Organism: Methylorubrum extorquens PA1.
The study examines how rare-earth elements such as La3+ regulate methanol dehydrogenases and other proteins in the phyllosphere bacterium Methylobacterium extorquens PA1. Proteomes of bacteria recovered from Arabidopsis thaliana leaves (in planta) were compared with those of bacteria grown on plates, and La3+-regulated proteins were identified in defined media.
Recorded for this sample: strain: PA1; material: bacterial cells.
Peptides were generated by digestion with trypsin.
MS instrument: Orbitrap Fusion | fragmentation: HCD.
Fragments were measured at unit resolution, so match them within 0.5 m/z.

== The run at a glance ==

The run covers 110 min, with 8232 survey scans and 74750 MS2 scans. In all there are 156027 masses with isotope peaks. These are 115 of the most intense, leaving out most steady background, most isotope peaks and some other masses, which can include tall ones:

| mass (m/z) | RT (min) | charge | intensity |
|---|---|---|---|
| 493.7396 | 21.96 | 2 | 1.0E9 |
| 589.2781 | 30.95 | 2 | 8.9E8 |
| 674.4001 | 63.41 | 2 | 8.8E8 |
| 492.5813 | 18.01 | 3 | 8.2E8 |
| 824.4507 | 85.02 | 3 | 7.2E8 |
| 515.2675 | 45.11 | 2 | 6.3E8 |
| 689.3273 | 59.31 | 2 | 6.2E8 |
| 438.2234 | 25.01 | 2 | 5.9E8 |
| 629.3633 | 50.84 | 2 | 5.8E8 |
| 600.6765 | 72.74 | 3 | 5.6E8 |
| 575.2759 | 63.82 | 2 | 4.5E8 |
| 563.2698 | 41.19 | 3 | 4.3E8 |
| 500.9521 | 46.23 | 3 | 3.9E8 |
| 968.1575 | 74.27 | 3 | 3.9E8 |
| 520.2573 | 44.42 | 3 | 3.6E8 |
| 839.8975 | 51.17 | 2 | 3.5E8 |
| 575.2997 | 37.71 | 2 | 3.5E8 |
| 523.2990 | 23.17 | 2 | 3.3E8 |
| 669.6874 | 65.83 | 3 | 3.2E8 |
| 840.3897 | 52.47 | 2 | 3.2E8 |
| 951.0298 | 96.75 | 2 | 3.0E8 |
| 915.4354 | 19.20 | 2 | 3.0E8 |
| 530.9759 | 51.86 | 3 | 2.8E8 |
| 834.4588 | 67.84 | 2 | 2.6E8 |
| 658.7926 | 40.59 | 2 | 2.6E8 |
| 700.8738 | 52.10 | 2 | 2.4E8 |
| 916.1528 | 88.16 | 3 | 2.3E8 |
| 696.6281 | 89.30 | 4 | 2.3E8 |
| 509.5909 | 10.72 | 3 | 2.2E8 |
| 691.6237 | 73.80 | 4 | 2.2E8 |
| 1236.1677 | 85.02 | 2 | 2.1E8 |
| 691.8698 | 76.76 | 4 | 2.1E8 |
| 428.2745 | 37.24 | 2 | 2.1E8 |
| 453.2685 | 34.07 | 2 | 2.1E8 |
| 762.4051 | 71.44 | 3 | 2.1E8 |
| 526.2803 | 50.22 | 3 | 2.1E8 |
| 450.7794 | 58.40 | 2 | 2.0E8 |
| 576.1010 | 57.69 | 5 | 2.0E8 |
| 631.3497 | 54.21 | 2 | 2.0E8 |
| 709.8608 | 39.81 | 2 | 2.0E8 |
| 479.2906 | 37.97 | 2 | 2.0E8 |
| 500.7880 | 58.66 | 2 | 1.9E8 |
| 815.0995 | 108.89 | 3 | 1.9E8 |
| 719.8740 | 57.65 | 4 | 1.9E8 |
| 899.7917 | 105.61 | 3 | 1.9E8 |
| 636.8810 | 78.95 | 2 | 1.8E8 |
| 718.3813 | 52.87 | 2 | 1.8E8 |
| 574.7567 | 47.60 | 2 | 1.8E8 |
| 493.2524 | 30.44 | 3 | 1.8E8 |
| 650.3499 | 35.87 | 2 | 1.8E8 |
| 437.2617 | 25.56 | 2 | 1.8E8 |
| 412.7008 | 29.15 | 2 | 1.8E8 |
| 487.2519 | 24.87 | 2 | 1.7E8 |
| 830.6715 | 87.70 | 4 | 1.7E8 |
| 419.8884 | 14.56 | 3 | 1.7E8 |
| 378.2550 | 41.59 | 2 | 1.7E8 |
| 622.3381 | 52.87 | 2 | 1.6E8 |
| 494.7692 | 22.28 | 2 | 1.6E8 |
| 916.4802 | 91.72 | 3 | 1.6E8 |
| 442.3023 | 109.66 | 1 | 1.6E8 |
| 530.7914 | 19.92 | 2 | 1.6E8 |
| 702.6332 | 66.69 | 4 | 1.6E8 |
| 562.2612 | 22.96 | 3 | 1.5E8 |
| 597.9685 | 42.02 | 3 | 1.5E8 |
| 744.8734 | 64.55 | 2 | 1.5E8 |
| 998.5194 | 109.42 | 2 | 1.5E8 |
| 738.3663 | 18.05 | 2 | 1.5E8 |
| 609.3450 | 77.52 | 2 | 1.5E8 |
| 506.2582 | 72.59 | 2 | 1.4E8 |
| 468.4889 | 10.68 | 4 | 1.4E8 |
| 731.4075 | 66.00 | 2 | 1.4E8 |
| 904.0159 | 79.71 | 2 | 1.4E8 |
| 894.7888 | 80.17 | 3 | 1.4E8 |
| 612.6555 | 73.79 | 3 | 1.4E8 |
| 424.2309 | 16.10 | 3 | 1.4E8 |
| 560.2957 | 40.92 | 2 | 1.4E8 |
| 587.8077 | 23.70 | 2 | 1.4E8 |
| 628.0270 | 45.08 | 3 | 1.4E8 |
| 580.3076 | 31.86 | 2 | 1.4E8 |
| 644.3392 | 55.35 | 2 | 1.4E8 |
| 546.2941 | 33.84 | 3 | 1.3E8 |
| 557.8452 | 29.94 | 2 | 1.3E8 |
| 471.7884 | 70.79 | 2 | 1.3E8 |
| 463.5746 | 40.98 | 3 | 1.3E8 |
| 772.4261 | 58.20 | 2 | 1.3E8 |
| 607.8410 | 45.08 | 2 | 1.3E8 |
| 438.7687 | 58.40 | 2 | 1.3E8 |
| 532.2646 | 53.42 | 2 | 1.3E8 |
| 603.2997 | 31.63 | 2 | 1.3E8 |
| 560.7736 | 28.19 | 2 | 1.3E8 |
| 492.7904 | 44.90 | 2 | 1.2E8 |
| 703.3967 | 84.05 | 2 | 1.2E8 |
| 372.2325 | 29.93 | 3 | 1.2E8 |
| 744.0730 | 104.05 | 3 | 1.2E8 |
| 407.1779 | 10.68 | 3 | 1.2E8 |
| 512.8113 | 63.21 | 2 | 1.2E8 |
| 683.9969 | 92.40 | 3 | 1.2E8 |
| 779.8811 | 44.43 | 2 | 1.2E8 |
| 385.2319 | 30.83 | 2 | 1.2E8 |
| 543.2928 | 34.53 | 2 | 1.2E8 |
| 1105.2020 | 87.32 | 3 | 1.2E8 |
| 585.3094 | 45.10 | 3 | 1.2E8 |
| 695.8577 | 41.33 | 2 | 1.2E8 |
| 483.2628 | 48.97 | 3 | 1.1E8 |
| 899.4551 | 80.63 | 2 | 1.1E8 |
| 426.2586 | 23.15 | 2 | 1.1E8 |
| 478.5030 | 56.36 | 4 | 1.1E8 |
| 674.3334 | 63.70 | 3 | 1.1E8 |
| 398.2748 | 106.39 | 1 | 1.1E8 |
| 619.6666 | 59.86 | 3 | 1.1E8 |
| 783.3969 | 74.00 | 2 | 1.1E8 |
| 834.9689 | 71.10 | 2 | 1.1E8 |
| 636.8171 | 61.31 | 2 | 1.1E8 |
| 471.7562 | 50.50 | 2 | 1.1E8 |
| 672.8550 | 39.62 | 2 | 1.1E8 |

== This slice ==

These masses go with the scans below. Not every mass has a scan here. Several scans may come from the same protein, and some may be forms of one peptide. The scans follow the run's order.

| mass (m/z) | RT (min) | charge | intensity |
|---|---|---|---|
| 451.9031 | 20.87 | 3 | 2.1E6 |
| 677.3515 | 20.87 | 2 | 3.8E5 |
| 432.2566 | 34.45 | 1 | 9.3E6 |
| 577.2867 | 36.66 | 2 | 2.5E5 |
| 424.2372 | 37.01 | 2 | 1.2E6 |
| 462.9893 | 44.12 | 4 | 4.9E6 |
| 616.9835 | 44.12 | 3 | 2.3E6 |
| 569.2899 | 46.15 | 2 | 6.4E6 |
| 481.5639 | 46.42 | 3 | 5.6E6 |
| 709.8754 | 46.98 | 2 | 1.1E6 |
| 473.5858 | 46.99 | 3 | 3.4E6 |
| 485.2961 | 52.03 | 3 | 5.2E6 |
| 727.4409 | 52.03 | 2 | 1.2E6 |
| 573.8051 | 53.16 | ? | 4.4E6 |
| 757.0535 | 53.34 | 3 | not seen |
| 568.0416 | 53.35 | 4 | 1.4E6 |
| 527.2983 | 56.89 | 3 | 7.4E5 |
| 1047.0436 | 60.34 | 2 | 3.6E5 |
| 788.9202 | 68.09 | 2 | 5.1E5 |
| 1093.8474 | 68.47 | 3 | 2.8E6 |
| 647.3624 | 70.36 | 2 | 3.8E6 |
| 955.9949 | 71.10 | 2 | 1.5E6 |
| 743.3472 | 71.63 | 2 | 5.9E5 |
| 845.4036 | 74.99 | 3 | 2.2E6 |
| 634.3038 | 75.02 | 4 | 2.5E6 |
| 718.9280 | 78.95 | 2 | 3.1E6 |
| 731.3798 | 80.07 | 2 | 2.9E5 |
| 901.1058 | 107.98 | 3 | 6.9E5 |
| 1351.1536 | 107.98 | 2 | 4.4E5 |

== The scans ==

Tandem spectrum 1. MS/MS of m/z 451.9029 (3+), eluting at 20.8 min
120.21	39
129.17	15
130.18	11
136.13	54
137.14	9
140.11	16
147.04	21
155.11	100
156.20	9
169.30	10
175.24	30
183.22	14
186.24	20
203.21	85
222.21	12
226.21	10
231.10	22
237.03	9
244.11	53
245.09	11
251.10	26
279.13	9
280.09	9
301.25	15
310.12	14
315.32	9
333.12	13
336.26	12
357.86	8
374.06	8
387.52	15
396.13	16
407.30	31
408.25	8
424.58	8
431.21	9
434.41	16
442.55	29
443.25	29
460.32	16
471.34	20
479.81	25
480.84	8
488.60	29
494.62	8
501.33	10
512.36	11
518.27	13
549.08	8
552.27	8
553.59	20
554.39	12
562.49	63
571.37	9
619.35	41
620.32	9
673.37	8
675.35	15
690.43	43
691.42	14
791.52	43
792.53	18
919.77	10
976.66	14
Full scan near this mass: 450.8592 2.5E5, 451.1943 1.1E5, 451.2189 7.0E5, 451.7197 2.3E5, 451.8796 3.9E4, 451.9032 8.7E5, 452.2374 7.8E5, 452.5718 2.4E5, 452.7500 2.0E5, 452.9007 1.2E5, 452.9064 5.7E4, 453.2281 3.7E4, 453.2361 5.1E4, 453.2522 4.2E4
Explained peaks:
y1 +R: 175.24
y4 +NTK: 518.27
y5 +T: 619.35
y6 +A: 690.43
y7 +T: 791.52
y8++ +Q: 460.32
y9 +G: 976.66
y10++ +F: 562.49
y4-NH3: 501.33
y6-NH3: 673.37
a2: 203.21
b2 or y6+++: 231.10
F immonium: 120.21
y5 13C: 620.32
y6 13C: 691.42
y7 13C: 792.53
Rank 1: VMFGQTATNTKR
Confidence: near certain
Not ruled out: -
Protein: Glutathione S-transferase N-terminal domain-containing protein (KEC54_17340, A0AAX3WDQ3, Methylorubrum extorquens)

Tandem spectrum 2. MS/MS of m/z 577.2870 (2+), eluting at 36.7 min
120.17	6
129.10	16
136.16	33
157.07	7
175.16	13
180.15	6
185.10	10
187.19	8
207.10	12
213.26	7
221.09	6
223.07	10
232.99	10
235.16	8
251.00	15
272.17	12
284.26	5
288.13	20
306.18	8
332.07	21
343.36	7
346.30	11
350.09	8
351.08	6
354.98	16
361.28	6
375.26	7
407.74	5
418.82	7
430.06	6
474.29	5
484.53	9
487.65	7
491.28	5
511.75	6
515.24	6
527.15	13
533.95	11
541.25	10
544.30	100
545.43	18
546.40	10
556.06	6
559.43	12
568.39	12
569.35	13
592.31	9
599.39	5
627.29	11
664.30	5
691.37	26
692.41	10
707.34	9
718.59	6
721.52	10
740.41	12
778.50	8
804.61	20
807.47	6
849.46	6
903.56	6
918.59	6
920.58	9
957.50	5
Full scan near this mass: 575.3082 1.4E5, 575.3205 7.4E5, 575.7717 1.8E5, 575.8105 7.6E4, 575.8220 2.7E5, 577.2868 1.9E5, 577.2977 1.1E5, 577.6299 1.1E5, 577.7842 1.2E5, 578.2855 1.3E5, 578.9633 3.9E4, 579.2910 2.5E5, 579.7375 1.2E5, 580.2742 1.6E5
Explained peaks:
y1 +R: 175.16
y5: 544.30
y6 +M[Oxidation]: 691.37
y6++: 346.30
y8 +VL: 903.56
b2 +YS: 251.00
b3 +V: 350.09
b6 +LM[Oxidation]P: 707.34
y1-H2O: 157.07
b5-H2O: 592.31
a2: 223.07
precursor-H2O++: 568.39
y5 13C: 545.43
y6 13C: 692.41
Rank 1: YSVLM[Oxidation]PNTGR
Confidence: near certain
Not ruled out: -
Protein: Ribonuclease E (rne, B7KYL2, Methylorubrum extorquens)

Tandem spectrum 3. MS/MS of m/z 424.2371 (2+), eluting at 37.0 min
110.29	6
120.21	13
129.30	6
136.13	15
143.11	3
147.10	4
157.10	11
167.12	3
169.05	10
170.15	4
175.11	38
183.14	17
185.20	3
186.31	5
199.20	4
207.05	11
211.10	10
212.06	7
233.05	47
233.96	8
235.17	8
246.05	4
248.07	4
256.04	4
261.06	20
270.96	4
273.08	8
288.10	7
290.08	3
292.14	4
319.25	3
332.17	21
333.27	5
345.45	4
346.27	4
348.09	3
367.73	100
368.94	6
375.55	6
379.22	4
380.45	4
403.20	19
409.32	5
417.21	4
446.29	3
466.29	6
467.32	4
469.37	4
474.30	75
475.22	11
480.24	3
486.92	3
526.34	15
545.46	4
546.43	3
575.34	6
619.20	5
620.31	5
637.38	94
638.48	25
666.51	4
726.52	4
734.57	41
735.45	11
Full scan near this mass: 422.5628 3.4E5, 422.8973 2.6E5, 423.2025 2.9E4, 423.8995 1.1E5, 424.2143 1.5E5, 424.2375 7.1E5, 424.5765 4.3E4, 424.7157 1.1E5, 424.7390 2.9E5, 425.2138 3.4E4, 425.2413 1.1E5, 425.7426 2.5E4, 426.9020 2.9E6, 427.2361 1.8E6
Explained peaks:
y1 +R: 175.11
y2 +D: 290.08
y3 +I: 403.20
y4 +A: 474.30
y5 +Y: 637.38
y6 +P: 734.57
y6++: 367.73
b2 +IP: 211.10
y1-H2O: 157.10
y2-NH3: 273.08
y5-NH3: 620.31
a2: 183.14
a3: 346.27
a4: 417.21
Y immonium: 136.13
y4 13C: 475.22
y5 13C: 638.48
y6 13C: 735.45
Rank 1: IPYAIDR
Confidence: very likely
Not ruled out: -
Protein: Glutathione S-transferase N-terminal domain-containing protein (KEC54_17340, A0AAX3WDQ3, Methylorubrum extorquens)

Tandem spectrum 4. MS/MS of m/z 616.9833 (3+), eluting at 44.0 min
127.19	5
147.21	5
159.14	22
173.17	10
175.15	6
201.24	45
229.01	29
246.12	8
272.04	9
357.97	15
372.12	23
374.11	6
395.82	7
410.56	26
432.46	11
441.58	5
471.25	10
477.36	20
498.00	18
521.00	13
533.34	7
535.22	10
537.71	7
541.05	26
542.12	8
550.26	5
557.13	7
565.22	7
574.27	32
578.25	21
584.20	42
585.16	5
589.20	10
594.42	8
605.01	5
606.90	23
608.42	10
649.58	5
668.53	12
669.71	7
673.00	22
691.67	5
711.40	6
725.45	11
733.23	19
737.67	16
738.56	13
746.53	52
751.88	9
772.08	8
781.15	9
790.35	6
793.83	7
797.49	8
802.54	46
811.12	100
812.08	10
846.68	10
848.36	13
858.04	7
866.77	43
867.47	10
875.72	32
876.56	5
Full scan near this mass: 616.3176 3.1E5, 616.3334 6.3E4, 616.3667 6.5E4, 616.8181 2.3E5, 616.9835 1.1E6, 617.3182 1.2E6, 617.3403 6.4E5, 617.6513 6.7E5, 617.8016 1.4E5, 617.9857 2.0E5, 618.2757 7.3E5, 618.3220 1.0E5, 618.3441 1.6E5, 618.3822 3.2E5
Explained peaks:
y7++: 441.58
y8++ +A: 477.36
y10+++ +FE: 410.56
y11++ +D: 673.00
y12++ +F: 746.53
y12+++: 498.00
y14++ +EE: 875.72
y14+++: 584.20
b2 +VE: 229.01
b3 +E: 357.97
b12++: 733.23
b13++ +P: 781.15
y4 or y13+++: 541.05
y6 or y13++: 811.12
Rank 1: VEEFDFEAANRRPLR
Confidence: near certain
Not ruled out: -
Protein: Ribonuclease E (rne, B7KYL2, Methylorubrum extorquens)

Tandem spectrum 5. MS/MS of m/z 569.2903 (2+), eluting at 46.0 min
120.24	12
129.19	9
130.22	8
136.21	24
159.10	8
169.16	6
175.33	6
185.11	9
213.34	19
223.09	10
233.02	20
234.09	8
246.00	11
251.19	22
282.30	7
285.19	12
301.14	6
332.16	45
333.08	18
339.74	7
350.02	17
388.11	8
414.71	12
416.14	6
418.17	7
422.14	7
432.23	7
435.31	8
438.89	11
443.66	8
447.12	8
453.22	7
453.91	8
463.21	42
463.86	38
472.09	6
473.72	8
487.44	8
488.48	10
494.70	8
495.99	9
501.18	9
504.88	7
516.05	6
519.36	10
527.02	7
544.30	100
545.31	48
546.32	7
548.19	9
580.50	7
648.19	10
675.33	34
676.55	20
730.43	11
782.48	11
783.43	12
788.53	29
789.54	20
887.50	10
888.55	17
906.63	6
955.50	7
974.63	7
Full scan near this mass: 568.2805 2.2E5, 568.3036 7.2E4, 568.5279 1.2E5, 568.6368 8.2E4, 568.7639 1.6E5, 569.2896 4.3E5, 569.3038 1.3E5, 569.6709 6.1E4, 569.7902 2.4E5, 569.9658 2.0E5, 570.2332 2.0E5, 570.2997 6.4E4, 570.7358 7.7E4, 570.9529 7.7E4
Against scan 2, the neutral mass is about 15.99 Da lighter. The peaks in common include scan 2's b2, b3, y1 and y5. Moved by the same mass: that scan's y6 to 675.33, y8 to 887.50.
Explained peaks:
y1 +R: 175.33
y4 +NTG: 447.12
y5 +P: 544.30
y6 +M: 675.33
y7 +L: 788.53
y8 +V: 887.50
y9 +S: 974.63
b2 +YS: 251.19
b3 +V: 350.02
b4 +L: 463.21
b8: 906.63
b2-H2O: 233.02
b3-H2O: 332.16
b8-H2O: 888.55
a2: 223.09
y5 13C: 545.31
Rank 1: YSVLMPNTGR
Confidence: near certain
Not ruled out: -
Protein: Ribonuclease E (rne, B7KYL2, Methylorubrum extorquens)

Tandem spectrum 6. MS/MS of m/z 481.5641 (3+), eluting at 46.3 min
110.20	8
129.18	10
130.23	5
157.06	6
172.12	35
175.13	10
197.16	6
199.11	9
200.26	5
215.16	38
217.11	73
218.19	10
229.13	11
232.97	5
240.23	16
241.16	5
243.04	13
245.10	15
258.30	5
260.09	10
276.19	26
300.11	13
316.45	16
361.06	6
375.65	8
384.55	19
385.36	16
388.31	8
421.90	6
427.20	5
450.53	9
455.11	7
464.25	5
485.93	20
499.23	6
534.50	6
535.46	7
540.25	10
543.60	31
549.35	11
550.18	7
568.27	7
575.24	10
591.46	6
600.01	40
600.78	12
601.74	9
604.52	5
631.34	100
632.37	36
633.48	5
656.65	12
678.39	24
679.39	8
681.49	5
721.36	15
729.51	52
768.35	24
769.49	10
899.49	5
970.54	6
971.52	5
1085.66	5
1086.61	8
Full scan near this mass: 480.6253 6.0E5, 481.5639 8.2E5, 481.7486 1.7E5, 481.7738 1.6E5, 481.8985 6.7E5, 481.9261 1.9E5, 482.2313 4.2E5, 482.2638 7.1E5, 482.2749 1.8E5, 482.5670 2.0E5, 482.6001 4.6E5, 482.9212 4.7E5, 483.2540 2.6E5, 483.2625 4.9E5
Explained peaks:
y1 +R: 175.13
y2 +T: 276.19
y5 +PEE: 631.34
y5++: 316.45
y6 +H: 768.35
y6++: 384.55
y7 +M: 899.49
y7++: 450.53
y8 +A: 970.54
y8++: 485.93
y9 +D: 1085.66
y9++: 543.60
y10++ +I: 600.01
y11++ +L: 656.65
b2 +ML: 245.10
y1-H2O: 157.06
y2-H2O: 258.30
y6-H2O++: 375.65
b10-H2O++: 575.24
a2: 217.11
H immonium: 110.20
y5 13C: 632.37
y6 13C: 769.49
Rank 1: MLIDAMHPEETR
Confidence: near certain
Not ruled out: -
Protein: Ribonuclease E (rne, B7KYL2, Methylorubrum extorquens)

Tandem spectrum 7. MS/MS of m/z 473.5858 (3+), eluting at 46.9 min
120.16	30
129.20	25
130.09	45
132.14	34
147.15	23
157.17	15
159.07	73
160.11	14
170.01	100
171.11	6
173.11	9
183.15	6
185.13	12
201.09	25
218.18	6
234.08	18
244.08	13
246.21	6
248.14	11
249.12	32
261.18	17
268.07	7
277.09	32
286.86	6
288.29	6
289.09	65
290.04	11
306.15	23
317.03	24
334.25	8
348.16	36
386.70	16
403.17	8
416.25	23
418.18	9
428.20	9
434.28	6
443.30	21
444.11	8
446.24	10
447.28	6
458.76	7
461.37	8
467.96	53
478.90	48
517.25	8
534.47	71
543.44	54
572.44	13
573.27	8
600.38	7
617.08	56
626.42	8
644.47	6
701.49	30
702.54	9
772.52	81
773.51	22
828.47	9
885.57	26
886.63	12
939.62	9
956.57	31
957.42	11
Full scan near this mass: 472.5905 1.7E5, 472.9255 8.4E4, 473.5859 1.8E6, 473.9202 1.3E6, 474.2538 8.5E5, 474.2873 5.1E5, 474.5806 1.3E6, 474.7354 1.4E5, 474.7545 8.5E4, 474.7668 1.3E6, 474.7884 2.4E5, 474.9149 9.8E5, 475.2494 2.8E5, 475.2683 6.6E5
Explained peaks:
y1 +K: 147.15
y2 +T: 248.14
y4 +PA: 416.25
y5 +R: 572.44
y5++: 286.86
y6 +E: 701.49
y7 +A: 772.52
y7++: 386.70
y8 +I: 885.57
y8++: 443.30
y9 +A: 956.57
y9++: 478.90
y10++ +E: 543.44
y11++ +F: 617.08
b2 +WF: 334.25
y1-H2O: 129.20
y1-NH3: 130.09
y8-H2O++: 434.28
y9-NH3: 939.62
a2: 306.15
y10-H2O++ or b4: 534.47
precursor-H2O+++: 467.96
F immonium: 120.16
W immonium: 159.07
y6 13C: 702.54
y7 13C: 773.51
y8 13C: 886.63
y9 13C: 957.42
Rank 1: WFEAIAERPATK
Confidence: near certain
Not ruled out: -
Protein: Glutathione S-transferase N-terminal domain-containing protein (KEC54_17340, A0AAX3WDQ3, Methylorubrum extorquens)

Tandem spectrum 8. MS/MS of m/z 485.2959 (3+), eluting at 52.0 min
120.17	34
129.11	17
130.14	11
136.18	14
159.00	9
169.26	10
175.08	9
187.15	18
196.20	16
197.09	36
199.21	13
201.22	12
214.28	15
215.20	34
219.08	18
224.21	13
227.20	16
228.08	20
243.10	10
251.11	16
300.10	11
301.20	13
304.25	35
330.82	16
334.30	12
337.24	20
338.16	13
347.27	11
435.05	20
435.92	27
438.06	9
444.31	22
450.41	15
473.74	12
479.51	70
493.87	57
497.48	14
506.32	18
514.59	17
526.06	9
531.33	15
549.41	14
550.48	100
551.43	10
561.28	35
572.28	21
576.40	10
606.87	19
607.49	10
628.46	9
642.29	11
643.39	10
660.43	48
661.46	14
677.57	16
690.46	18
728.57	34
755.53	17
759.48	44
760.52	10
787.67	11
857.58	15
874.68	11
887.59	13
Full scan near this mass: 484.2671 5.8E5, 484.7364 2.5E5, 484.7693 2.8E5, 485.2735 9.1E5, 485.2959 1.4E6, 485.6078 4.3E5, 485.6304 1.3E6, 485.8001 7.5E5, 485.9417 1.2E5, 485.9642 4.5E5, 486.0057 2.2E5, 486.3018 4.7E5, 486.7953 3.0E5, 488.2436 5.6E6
Explained peaks:
y1 +R: 175.08
y2 +E: 304.25
y4 +KE: 561.28
y5 +V: 660.43
y6 +V: 759.48
y7 +Q: 887.59
y7++: 444.31
y8++ +V: 493.87
y9++ +L: 550.48
y10++ +I: 606.87
b2-H2O: 224.21
b3-H2O: 337.24
b4-H2O: 450.41
b5-H2O: 549.41
a2: 214.28
precursor-H2O+++: 479.51
y5 13C: 661.46
y6 13C: 760.52
Rank 1: QIILVQVVKEER
Confidence: near certain
Not ruled out: -
Protein: Ribonuclease E (rne, B7KYL2, Methylorubrum extorquens)

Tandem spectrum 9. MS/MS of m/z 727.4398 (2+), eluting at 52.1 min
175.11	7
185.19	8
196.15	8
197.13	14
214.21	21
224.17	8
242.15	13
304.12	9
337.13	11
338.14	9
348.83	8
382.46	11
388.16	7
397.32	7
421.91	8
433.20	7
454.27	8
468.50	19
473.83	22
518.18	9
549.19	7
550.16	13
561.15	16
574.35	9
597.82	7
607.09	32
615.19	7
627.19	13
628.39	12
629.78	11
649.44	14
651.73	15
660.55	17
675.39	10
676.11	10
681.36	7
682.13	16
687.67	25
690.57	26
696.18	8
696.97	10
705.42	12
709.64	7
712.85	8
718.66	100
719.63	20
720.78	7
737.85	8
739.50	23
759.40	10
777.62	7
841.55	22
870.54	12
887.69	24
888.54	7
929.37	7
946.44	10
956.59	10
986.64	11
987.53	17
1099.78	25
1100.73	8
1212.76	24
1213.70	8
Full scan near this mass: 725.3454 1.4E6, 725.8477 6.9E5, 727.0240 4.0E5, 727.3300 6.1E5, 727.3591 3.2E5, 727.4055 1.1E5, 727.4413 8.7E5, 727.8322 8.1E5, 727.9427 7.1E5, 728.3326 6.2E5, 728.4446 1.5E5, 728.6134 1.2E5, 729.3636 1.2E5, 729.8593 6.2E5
The same neutral mass as scan 8, in a different charge state and at about the same time. Recurring here: scan 8's y1, y2, y5, y6, y7 and y10++.
Explained peaks:
y1 +R: 175.11
y2 +E: 304.12
y3 +E: 433.20
y5 +VK: 660.55
y6 +V: 759.40
y7 +Q: 887.69
y8 +V: 986.64
y9 +L: 1099.78
y10 +I: 1212.76
y10++: 607.09
b2 +QI: 242.15
b4 +IL: 468.50
y7-NH3: 870.54
b2-H2O: 224.17
b7-NH3: 777.62
a2: 214.21
precursor-H2O++: 718.66
y7 13C: 888.54
y9 13C: 1100.73
y10 13C: 1213.70
Rank 1: QIILVQVVKEER
Confidence: near certain
Not ruled out: -
Protein: Ribonuclease E (rne, B7KYL2, Methylorubrum extorquens)

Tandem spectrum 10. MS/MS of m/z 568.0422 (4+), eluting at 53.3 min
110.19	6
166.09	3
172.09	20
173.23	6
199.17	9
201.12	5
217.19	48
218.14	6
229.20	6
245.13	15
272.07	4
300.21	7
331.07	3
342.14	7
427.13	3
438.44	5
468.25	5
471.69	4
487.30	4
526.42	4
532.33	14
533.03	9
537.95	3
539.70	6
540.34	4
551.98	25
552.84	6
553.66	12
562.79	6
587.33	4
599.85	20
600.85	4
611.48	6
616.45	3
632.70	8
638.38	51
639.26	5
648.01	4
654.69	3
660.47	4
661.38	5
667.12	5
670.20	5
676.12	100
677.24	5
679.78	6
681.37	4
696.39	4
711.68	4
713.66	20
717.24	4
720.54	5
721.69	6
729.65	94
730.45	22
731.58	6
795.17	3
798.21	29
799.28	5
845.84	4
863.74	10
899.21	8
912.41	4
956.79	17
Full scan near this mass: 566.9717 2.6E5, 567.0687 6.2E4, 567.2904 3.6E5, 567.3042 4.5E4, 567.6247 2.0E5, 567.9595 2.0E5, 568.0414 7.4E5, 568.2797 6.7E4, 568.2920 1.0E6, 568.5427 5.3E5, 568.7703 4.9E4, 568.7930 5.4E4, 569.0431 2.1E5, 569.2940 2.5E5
Against scan 6, this peptide measures about 826.47 Da heavier. Shared peaks include scan 6's b2. Shifted by that mass, divided by the ion's charge: that scan's y5++ to 729.65 (y13++ here), y6++ to 798.21 (y14++ here), y7++ to 863.74 (y15++ here), y9++ to 956.79 (y17++ here).
Explained peaks:
y10++: 551.98
y11++ +E: 616.45
y13++ +PE: 729.65
y14++ +H: 798.21
y14+++: 532.33
y15++ +M: 863.74
y16+++ +A: 599.85
y17++ +D: 956.79
y17+++: 638.38
y18+++ +I: 676.12
y19+++ +L: 713.66
b2 +ML: 245.13
a2: 217.19
H immonium: 110.19
Rank 1: MLIDAMHPEETRVVTVQGSR
Confidence: near certain
Not ruled out: -
Protein: Ribonuclease E (rne, B7KYL2, Methylorubrum extorquens)

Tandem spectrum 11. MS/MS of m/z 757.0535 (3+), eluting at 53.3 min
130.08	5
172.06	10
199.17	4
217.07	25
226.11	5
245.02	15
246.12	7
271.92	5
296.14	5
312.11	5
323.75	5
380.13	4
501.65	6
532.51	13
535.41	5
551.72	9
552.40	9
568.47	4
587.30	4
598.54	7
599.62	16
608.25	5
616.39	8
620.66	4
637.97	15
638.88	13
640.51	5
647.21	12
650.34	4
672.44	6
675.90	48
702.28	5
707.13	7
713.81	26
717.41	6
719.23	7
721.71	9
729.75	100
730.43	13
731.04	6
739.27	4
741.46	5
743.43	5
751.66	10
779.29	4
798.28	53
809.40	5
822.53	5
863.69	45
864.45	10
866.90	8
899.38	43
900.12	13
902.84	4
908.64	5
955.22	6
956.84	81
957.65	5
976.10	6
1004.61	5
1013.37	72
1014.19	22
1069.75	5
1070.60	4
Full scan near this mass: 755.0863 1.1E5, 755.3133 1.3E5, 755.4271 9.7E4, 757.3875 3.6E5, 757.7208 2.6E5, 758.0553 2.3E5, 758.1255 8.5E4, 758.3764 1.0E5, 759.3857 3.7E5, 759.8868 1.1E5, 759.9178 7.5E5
Same neutral mass as scan 10, at another charge and at about the same time. Shared peaks include scan 10's y14++, y14+++, y15++, y16+++, y17++, y17+++, y18+++ and y19+++.
Explained peaks:
y6: 647.21
y10++: 551.72
y11++ +E: 616.39
y13++ +PE: 729.75
y14++ +H: 798.28
y14+++: 532.51
y15++ +M: 863.69
y16++ +A: 899.38
y16+++: 599.62
y17++ +D: 956.84
y17+++: 637.97
y18++ +I: 1013.37
y18+++: 675.90
y19++ +L: 1069.75
y19+++: 713.81
b2 +ML: 245.02
b17++: 976.10
a2: 217.07
Rank 1: MLIDAMHPEETRVVTVQGSR
Confidence: near certain
Not ruled out: -
Protein: Ribonuclease E (rne, B7KYL2, Methylorubrum extorquens)

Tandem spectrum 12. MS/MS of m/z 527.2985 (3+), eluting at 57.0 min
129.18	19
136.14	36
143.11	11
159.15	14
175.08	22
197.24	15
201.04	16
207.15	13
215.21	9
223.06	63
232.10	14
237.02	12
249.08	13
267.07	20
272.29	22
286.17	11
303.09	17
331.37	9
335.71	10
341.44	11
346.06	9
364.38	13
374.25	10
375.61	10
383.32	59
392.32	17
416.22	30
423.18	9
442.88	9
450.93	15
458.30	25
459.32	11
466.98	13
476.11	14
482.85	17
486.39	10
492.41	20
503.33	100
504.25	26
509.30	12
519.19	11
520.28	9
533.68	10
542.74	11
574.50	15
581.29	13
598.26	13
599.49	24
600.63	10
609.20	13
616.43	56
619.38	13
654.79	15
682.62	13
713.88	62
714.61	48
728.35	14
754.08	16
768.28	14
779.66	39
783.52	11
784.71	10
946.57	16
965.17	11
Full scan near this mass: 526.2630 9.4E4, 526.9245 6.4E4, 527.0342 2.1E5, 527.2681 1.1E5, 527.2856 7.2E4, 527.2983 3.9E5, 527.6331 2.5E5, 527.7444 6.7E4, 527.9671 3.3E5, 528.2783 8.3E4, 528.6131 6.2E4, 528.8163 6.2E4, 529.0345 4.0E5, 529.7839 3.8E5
Explained peaks:
y1 +R: 175.08
y2 +G: 232.10
y3 +A: 303.09
y4 +L: 416.22
y5 +S: 503.33
y6 +L: 616.43
y7 +Y: 779.66
b2 +GT: 159.15
b6: 486.39
y3-NH3: 286.17
b7-H2O: 581.29
Y immonium: 136.14
y5 13C: 504.25
Rank 1: GTKGAALTTYLSLAGR
Confidence: near certain
Not ruled out: -
Protein: Ribonuclease E (rne, B7KYL2, Methylorubrum extorquens)

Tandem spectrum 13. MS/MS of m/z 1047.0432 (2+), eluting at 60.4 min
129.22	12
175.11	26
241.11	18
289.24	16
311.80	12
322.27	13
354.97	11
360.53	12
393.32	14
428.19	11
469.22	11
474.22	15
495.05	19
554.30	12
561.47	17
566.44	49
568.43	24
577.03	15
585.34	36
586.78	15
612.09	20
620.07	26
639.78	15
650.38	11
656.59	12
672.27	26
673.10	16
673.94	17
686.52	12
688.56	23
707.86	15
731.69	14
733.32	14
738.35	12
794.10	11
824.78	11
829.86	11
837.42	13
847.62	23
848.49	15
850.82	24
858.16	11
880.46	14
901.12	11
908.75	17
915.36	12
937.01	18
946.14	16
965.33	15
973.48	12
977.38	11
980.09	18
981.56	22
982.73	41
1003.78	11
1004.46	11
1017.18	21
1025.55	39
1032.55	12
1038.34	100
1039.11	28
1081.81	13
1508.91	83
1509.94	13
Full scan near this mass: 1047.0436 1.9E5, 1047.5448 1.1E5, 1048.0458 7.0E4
Explained peaks:
y1 +R: 175.11
y2 +N: 289.24
y5 +YGG: 566.44
y14: 1508.91
b5: 585.34
b10: 1081.81
b11++ +A: 577.03
b5-NH3: 568.43
precursor-H2O++: 1038.34
Rank 1: VTRVEPSLQAAFVEYGGNR
Confidence: very likely
Not ruled out: -
Protein: Ribonuclease E (rne, B7KYL2, Methylorubrum extorquens)

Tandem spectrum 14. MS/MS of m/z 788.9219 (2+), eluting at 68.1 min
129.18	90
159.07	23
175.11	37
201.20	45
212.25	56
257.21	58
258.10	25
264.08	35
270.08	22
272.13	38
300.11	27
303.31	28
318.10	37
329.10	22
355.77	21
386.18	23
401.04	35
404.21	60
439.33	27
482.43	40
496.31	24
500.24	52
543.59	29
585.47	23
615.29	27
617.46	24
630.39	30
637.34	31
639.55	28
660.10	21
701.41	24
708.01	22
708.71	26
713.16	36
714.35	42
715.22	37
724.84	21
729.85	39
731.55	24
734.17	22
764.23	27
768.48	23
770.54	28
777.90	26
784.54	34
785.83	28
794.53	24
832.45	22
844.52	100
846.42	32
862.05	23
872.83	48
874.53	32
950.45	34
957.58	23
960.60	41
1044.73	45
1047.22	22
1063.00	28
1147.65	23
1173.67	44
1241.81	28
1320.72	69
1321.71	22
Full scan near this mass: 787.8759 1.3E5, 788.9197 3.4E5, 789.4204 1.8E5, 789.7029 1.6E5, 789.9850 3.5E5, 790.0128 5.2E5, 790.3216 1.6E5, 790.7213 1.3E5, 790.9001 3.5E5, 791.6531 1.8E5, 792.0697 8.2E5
Explained peaks:
y1 +R: 175.11
y2 +K: 303.31
y6: 764.23
y12++: 724.84
b8: 950.45
Rank 1: QGQRLDDHPNLKR
Confidence: toss-up
Not ruled out: -
Protein: Glutathione S-transferase N-terminal domain-containing protein (KEC54_17340, A0AAX3WDQ3, Methylorubrum extorquens), if the peptide is right

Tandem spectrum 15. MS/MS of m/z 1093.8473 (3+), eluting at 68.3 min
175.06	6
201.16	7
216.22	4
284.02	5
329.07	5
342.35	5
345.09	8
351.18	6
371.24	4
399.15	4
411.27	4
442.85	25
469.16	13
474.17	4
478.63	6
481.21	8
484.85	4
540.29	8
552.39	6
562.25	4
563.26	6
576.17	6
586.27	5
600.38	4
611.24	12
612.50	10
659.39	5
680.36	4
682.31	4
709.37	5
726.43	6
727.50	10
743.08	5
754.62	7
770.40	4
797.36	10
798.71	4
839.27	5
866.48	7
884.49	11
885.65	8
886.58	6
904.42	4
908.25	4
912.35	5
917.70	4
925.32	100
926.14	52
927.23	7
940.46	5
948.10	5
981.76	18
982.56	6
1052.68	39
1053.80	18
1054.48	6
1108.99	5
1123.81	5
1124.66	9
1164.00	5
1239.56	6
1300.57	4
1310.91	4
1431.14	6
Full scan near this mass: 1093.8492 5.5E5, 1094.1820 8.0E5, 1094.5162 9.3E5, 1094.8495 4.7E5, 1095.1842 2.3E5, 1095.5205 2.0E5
Explained peaks:
y1 +R: 175.06
y4 +EAV: 474.17
y8: 884.49
y8++: 442.85
y11++ +APA: 562.25
y19++: 925.32
y20++ +I: 981.76
y8-H2O: 866.48
b4-NH3: 399.15
b14-H2O: 1300.57
y22++ or y10: 1052.68
y8 13C: 885.65
Rank 1: SQEAVSDAGSEDAAIPGEGQAADAPAPEAIEAVR
Confidence: very likely
Not ruled out: -
Protein: Ribonuclease E (rne, B7KYL2, Methylorubrum extorquens)

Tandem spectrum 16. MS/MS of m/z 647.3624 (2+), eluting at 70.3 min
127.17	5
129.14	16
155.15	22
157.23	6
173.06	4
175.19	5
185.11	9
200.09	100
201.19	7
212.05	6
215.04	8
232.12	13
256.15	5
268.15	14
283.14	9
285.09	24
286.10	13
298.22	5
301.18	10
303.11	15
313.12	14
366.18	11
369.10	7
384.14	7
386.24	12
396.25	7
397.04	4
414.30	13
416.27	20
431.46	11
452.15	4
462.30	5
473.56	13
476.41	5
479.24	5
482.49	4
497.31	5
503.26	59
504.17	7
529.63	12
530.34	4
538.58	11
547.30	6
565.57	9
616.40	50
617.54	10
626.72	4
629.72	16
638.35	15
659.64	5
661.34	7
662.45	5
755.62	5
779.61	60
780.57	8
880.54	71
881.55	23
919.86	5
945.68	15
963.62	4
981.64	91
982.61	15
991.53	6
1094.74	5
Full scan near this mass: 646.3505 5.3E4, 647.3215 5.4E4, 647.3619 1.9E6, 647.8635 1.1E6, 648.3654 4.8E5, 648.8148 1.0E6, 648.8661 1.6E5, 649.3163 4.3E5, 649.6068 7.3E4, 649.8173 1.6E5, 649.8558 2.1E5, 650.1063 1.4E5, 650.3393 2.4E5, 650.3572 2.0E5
Relative to scan 12, the neutral mass is about 286.16 Da lighter. Shared peaks include that scan's y1, y2, y3, y4, y5, y6 and y7. Shifted by that mass: scan 12's b6 to 200.09 (b3 here).
Explained peaks:
y1 +R: 175.19
y2 +G: 232.12
y3 +A: 303.11
y4 +L: 416.27
y5 +S: 503.26
y6 +L: 616.40
y7 +Y: 779.61
y8 +T: 880.54
y9 +T: 981.64
y10 +L: 1094.74
b2 +GA: 129.14
b3 +A: 200.09
b4 +L: 313.12
b5 +T: 414.30
b10: 991.53
y2-NH3: 215.04
b5-H2O: 396.25
b6-H2O: 497.31
b7-NH3: 661.34
a5: 386.24
y3-H2O or a4: 285.09
precursor-H2O++: 638.35
y5 13C: 504.17
y6 13C: 617.54
y7 13C: 780.57
y8 13C: 881.55
y9 13C: 982.61
Rank 1: GAALTTYLSLAGR
Confidence: near certain
Not ruled out: -
Protein: Ribonuclease E (rne, B7KYL2, Methylorubrum extorquens)

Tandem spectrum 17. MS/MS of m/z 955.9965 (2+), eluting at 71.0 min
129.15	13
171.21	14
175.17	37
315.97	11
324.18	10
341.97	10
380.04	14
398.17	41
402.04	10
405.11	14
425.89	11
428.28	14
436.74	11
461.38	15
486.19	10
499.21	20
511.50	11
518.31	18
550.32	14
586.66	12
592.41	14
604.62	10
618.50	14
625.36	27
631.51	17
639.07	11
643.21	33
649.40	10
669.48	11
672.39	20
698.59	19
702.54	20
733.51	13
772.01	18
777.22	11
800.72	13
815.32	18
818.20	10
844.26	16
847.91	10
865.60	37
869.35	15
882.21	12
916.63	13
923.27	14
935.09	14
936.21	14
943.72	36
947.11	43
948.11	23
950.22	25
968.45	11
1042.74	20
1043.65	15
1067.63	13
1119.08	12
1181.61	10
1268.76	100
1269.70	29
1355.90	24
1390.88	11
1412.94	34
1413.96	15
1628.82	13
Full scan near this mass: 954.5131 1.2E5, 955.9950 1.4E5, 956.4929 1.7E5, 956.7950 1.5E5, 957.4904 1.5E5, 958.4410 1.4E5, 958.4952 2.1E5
Explained peaks: -
Rank 1: no confident match

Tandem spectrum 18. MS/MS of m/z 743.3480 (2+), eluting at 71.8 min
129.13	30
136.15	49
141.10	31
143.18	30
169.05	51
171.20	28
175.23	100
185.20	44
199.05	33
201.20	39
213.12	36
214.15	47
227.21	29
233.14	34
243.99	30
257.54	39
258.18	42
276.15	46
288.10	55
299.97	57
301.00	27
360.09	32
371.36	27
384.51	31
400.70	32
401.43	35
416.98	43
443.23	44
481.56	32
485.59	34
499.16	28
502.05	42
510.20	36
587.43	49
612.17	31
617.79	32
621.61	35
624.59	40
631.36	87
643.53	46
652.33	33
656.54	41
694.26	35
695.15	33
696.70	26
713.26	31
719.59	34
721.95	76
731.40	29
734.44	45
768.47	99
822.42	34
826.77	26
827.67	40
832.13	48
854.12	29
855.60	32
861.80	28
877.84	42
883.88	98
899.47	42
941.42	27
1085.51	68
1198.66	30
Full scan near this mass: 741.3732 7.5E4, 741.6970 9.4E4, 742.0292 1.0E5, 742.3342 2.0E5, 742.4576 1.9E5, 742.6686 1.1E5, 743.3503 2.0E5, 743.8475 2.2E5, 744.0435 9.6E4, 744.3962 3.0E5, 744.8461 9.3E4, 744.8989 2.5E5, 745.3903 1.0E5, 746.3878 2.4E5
Against scan 6, the neutral mass is about 43.01 Da heavier. Shared peaks include scan 6's y1, y2, y5, y6, y7 and y9. Moved by the same mass: scan 6's b2 to 288.10.
Explained peaks:
y1 +R: 175.23
y2 +T: 276.15
y5 +PEE: 631.36
y6 +H: 768.47
y7 +M: 899.47
y9 +DA: 1085.51
y10 +I: 1198.66
b2 +[Carbamyl]-ML: 288.10
b5 +IDA: 587.43
y11++ or b11++: 656.54
precursor-H2O++: 734.44
Rank 1: [Carbamyl]-MLIDAMHPEETR
Confidence: likely
Not ruled out: -
Protein: Ribonuclease E (rne, B7KYL2, Methylorubrum extorquens), if the peptide is right

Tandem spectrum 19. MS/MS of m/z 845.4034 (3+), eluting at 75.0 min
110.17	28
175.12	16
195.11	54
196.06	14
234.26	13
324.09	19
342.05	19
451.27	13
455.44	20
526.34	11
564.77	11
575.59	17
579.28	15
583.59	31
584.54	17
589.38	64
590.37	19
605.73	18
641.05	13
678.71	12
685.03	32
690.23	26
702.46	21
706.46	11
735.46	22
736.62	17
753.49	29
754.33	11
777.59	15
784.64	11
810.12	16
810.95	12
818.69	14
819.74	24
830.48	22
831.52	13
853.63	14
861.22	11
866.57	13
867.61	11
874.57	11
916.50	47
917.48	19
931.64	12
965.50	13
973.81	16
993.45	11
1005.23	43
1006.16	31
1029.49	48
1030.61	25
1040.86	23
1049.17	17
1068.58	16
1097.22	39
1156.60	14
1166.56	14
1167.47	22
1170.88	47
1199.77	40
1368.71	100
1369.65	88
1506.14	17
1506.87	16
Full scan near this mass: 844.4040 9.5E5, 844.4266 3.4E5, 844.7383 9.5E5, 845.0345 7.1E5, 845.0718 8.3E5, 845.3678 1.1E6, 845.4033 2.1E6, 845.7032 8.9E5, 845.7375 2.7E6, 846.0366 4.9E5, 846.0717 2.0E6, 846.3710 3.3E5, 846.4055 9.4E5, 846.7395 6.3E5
Explained peaks:
y1 +R: 175.12
y5: 589.38
y6 +I: 702.46
y7 +Q: 830.48
y8 +Y: 993.45
y9 +Y: 1156.60
y11 +PD: 1368.71
y11++: 685.03
y12++ +H: 753.49
y13++ +I: 810.12
y14++ +E: 874.57
y15++ +N: 931.64
y16++ +F: 1005.23
y17++ +A: 1040.86
y18++ +L: 1097.22
y19++ +F: 1170.88
b2 +HG: 195.11
b4 +FL: 455.44
b5 +A: 526.34
b8 +FNE: 916.50
b9 +I: 1029.49
b10 +H: 1166.56
b12++ +PD: 690.23
b16++: 973.81
y14+++ or b10++: 583.59
H immonium: 110.17
y5 13C: 590.37
y7 13C: 831.52
b8 13C: 917.48
b9 13C: 1030.61
y11 13C: 1369.65
Rank 1: HGFLAFNEIHPDYYQIPMADR
Confidence: near certain
Not ruled out: -
Protein: Ribonuclease E (rne, B7KYL2, Methylorubrum extorquens)

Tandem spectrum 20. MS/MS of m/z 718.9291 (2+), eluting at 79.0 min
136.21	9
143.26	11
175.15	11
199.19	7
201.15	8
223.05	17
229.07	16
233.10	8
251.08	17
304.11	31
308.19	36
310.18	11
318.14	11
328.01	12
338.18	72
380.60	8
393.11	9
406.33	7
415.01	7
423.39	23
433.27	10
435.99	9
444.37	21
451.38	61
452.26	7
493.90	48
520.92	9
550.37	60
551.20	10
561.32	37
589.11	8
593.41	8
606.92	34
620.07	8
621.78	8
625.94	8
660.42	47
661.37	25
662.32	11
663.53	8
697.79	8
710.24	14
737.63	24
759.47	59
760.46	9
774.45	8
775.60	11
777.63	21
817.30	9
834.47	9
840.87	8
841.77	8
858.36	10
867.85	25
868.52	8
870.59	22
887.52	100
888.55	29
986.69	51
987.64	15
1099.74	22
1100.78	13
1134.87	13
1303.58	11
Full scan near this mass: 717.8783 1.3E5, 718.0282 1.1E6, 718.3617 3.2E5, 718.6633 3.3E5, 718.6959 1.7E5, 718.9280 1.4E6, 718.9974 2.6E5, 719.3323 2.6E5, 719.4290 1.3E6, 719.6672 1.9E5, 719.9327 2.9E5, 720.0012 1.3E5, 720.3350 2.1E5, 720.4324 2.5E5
Relative to scan 9, the neutral mass is about 17.02 Da lighter. Shared peaks include that scan's y1, y2, y5, y6, y7, y8, y9 and y10++. Shifted by that mass: that scan's b4 to 451.38.
Explained peaks:
y1 +R: 175.15
y2 +E: 304.11
y4 +KE: 561.32
y5 +V: 660.42
y6 +V: 759.47
y6++: 380.60
y7 +Q: 887.52
y7++: 444.37
y8 +V: 986.69
y8++: 493.90
y9 +L: 1099.74
y10++ +I: 606.92
b3 +[Gln->pyro-Glu]-QII: 338.18
b4 +L: 451.38
b5 +V: 550.37
b7 +QV: 777.63
y7-NH3: 870.59
a3: 310.18
a4: 423.39
y3 or b4-H2O: 433.27
precursor-H2O++: 710.24
b4 13C: 452.26
b5 13C: 551.20
y5 13C: 661.37
y7 13C: 888.55
y9 13C: 1100.78
Rank 1: [Gln->pyro-Glu]-QIILVQVVKEER
Confidence: near certain
Not ruled out: -
Protein: Ribonuclease E (rne, B7KYL2, Methylorubrum extorquens)

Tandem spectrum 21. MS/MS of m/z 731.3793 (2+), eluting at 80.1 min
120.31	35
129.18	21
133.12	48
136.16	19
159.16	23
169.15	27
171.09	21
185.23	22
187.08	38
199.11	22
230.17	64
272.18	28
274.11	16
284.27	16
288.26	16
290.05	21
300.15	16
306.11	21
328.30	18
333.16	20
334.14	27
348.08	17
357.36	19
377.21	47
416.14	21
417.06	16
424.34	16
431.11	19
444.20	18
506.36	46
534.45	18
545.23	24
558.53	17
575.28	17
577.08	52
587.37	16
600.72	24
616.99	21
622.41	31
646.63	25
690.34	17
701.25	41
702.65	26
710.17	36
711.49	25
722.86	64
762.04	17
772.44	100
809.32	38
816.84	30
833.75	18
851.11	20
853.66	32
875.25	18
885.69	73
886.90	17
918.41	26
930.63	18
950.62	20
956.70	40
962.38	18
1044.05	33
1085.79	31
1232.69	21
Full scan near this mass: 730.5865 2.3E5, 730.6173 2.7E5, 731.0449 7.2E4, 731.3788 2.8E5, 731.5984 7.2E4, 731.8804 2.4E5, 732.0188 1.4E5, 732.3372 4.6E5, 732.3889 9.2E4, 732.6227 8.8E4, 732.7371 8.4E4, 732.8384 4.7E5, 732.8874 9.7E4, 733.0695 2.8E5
Compared with scan 7, this peptide measures about 43.01 Da heavier. Shared peaks include that scan's y4, y6, y7, y8, y9 and y11++. Moved by the same mass: that scan's b2 to 377.21.
Explained peaks:
y4: 416.14
y6 +ER: 701.25
y7 +A: 772.44
y8 +I: 885.69
y9 +A: 956.70
y10 +E: 1085.79
y11 +F: 1232.69
y11++: 616.99
b1 +[Carbamyl]-W: 230.17
b2 +F: 377.21
b3 +E: 506.36
b4 +A: 577.08
b5 +I: 690.34
y1-H2O: 129.18
precursor-H2O++: 722.86
F immonium: 120.31
W immonium: 159.16
Rank 1: [Carbamyl]-WFEAIAERPATK
Confidence: very likely
Not ruled out: -
Protein: Glutathione S-transferase N-terminal domain-containing protein (KEC54_17340, A0AAX3WDQ3, Methylorubrum extorquens)

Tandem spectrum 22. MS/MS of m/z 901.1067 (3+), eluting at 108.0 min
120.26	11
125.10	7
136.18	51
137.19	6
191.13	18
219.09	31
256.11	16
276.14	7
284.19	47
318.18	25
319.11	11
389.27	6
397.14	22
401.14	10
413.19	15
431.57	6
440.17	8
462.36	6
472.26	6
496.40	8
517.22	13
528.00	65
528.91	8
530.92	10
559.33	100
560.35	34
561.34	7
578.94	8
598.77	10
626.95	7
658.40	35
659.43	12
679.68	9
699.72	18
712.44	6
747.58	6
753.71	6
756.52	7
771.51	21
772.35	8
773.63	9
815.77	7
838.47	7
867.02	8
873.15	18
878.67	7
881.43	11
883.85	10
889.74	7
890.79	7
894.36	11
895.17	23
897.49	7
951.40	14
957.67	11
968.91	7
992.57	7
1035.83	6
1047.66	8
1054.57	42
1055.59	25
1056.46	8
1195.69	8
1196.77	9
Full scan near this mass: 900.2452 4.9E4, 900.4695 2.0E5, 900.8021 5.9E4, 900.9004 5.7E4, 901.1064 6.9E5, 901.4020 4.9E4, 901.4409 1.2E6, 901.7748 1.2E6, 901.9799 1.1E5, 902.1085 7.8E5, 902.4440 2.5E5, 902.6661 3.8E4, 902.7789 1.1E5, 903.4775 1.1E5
Explained peaks:
y2 +EK: 276.14
y3 +W: 462.36
y4 +P: 559.33
y5 +V: 658.40
y6 +I: 771.51
y7 +W: 957.67
y8 +P: 1054.57
y8++: 528.00
b2 +AF: 219.09
b3 +V: 318.18
b4 +A: 389.27
b6 +GA: 517.22
b12: 1195.69
b12++: 598.77
b14++ +MA: 699.72
b17++ +SYP: 873.15
a2: 191.13
F immonium: 120.26
Y immonium: 136.18
y4 13C: 560.35
y5 13C: 659.43
y6 13C: 772.35
y8 13C: 1055.59
Rank 1: AFVAGADYTIADMASYPWIVPWEK
Confidence: near certain
Not ruled out: -
Protein: Glutathione S-transferase N-terminal domain-containing protein (KEC54_17340, A0AAX3WDQ3, Methylorubrum extorquens)

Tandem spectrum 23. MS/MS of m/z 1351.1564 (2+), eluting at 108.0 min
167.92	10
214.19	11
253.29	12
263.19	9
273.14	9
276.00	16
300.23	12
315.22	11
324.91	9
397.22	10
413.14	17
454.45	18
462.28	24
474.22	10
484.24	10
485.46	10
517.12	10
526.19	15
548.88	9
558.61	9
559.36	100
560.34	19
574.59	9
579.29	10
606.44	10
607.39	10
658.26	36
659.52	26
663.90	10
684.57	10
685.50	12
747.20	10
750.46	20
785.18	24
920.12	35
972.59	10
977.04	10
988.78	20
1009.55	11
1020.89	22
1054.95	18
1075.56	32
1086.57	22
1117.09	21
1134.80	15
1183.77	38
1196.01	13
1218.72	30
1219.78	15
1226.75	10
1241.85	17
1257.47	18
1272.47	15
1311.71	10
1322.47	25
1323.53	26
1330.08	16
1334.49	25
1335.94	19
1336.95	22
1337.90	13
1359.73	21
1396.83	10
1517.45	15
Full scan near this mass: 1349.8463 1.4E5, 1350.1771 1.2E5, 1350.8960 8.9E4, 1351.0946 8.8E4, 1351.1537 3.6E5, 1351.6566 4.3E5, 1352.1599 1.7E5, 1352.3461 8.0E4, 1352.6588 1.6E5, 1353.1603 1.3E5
Same neutral mass as scan 22, at another charge and at about the same time. Recurring here: that scan's b6, y2, y3, y4 and y5.
Explained peaks:
y2 +EK: 276.00
y3 +W: 462.28
y4 +P: 559.36
y5 +V: 658.26
b6: 517.12
b10: 1009.55
y21-H2O++: 1183.77
b3-H2O: 300.23
y4 13C: 560.34
Rank 1: AFVAGADYTIADMASYPWIVPWEK
Confidence: very likely
Not ruled out: -
Protein: Glutathione S-transferase N-terminal domain-containing protein (KEC54_17340, A0AAX3WDQ3, Methylorubrum extorquens)

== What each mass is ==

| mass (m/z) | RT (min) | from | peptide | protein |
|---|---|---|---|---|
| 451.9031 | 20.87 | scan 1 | VMFGQTATNTKR | Glutathione S-transferase N-terminal domain-containing protein (A0AAX3WDQ3) |
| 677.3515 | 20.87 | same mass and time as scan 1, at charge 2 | VMFGQTATNTKR | Glutathione S-transferase N-terminal domain-containing protein (A0AAX3WDQ3) |
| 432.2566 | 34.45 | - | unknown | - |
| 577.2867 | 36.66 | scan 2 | YSVLM[Oxidation]PNTGR | rne |
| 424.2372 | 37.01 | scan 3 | IPYAIDR | Glutathione S-transferase N-terminal domain-containing protein (A0AAX3WDQ3) |
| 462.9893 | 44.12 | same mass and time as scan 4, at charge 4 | VEEFDFEAANRRPLR | rne |
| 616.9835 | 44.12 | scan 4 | VEEFDFEAANRRPLR | rne |
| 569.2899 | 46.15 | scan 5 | YSVLMPNTGR | rne |
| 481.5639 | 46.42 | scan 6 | MLIDAMHPEETR | rne |
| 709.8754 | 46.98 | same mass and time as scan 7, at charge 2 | WFEAIAERPATK | Glutathione S-transferase N-terminal domain-containing protein (A0AAX3WDQ3) |
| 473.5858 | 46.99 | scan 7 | WFEAIAERPATK | Glutathione S-transferase N-terminal domain-containing protein (A0AAX3WDQ3) |
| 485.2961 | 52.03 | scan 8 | QIILVQVVKEER | rne |
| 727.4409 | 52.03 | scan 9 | QIILVQVVKEER | rne |
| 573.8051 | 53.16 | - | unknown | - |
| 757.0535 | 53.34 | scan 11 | MLIDAMHPEETRVVTVQGSR | rne |
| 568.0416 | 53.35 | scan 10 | MLIDAMHPEETRVVTVQGSR | rne |
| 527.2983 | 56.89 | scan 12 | GTKGAALTTYLSLAGR | rne |
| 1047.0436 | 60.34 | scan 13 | VTRVEPSLQAAFVEYGGNR | rne |
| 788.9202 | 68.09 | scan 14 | QGQRLDDHPNLKR (uncertain) | Glutathione S-transferase N-terminal domain-containing protein (A0AAX3WDQ3), if the peptide is right |
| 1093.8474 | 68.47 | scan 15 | SQEAVSDAGSEDAAIPGEGQAADAPAPEAIEAVR | rne |
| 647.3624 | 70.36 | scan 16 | GAALTTYLSLAGR | rne |
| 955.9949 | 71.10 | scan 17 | unknown | - |
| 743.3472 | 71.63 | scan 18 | [Carbamyl]-MLIDAMHPEETR (uncertain) | rne, if the peptide is right |
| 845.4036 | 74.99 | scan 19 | HGFLAFNEIHPDYYQIPMADR | rne |
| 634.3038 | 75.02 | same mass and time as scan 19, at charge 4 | HGFLAFNEIHPDYYQIPMADR | rne |
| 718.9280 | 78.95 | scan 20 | [Gln->pyro-Glu]-QIILVQVVKEER | rne |
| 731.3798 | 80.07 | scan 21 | [Carbamyl]-WFEAIAERPATK | Glutathione S-transferase N-terminal domain-containing protein (A0AAX3WDQ3) |
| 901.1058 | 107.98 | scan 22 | AFVAGADYTIADMASYPWIVPWEK | Glutathione S-transferase N-terminal domain-containing protein (A0AAX3WDQ3) |
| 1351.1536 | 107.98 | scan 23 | AFVAGADYTIADMASYPWIVPWEK | Glutathione S-transferase N-terminal domain-containing protein (A0AAX3WDQ3) |

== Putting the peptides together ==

- Scans 1, 3, 7, 21, 22 and 23: 4 peptides of Glutathione S-transferase N-terminal domain-containing protein (KEC54_17340, A0AAX3WDQ3, Methylorubrum extorquens). These scans cover residues 126-132, 152-175, 189-200 and 224-235 of its 235 residues. Scan 14 may belong here too.
- Scans 2, 4, 5, 6, 8, 9, 10, 11, 12, 13, 15, 16, 19 and 20: 10 peptides of Ribonuclease E (rne, B7KYL2, Methylorubrum extorquens). These scans cover residues 6-40, 48-87, 133-166 and 366-403 of its 1046 residues. Scan 18 may belong here too.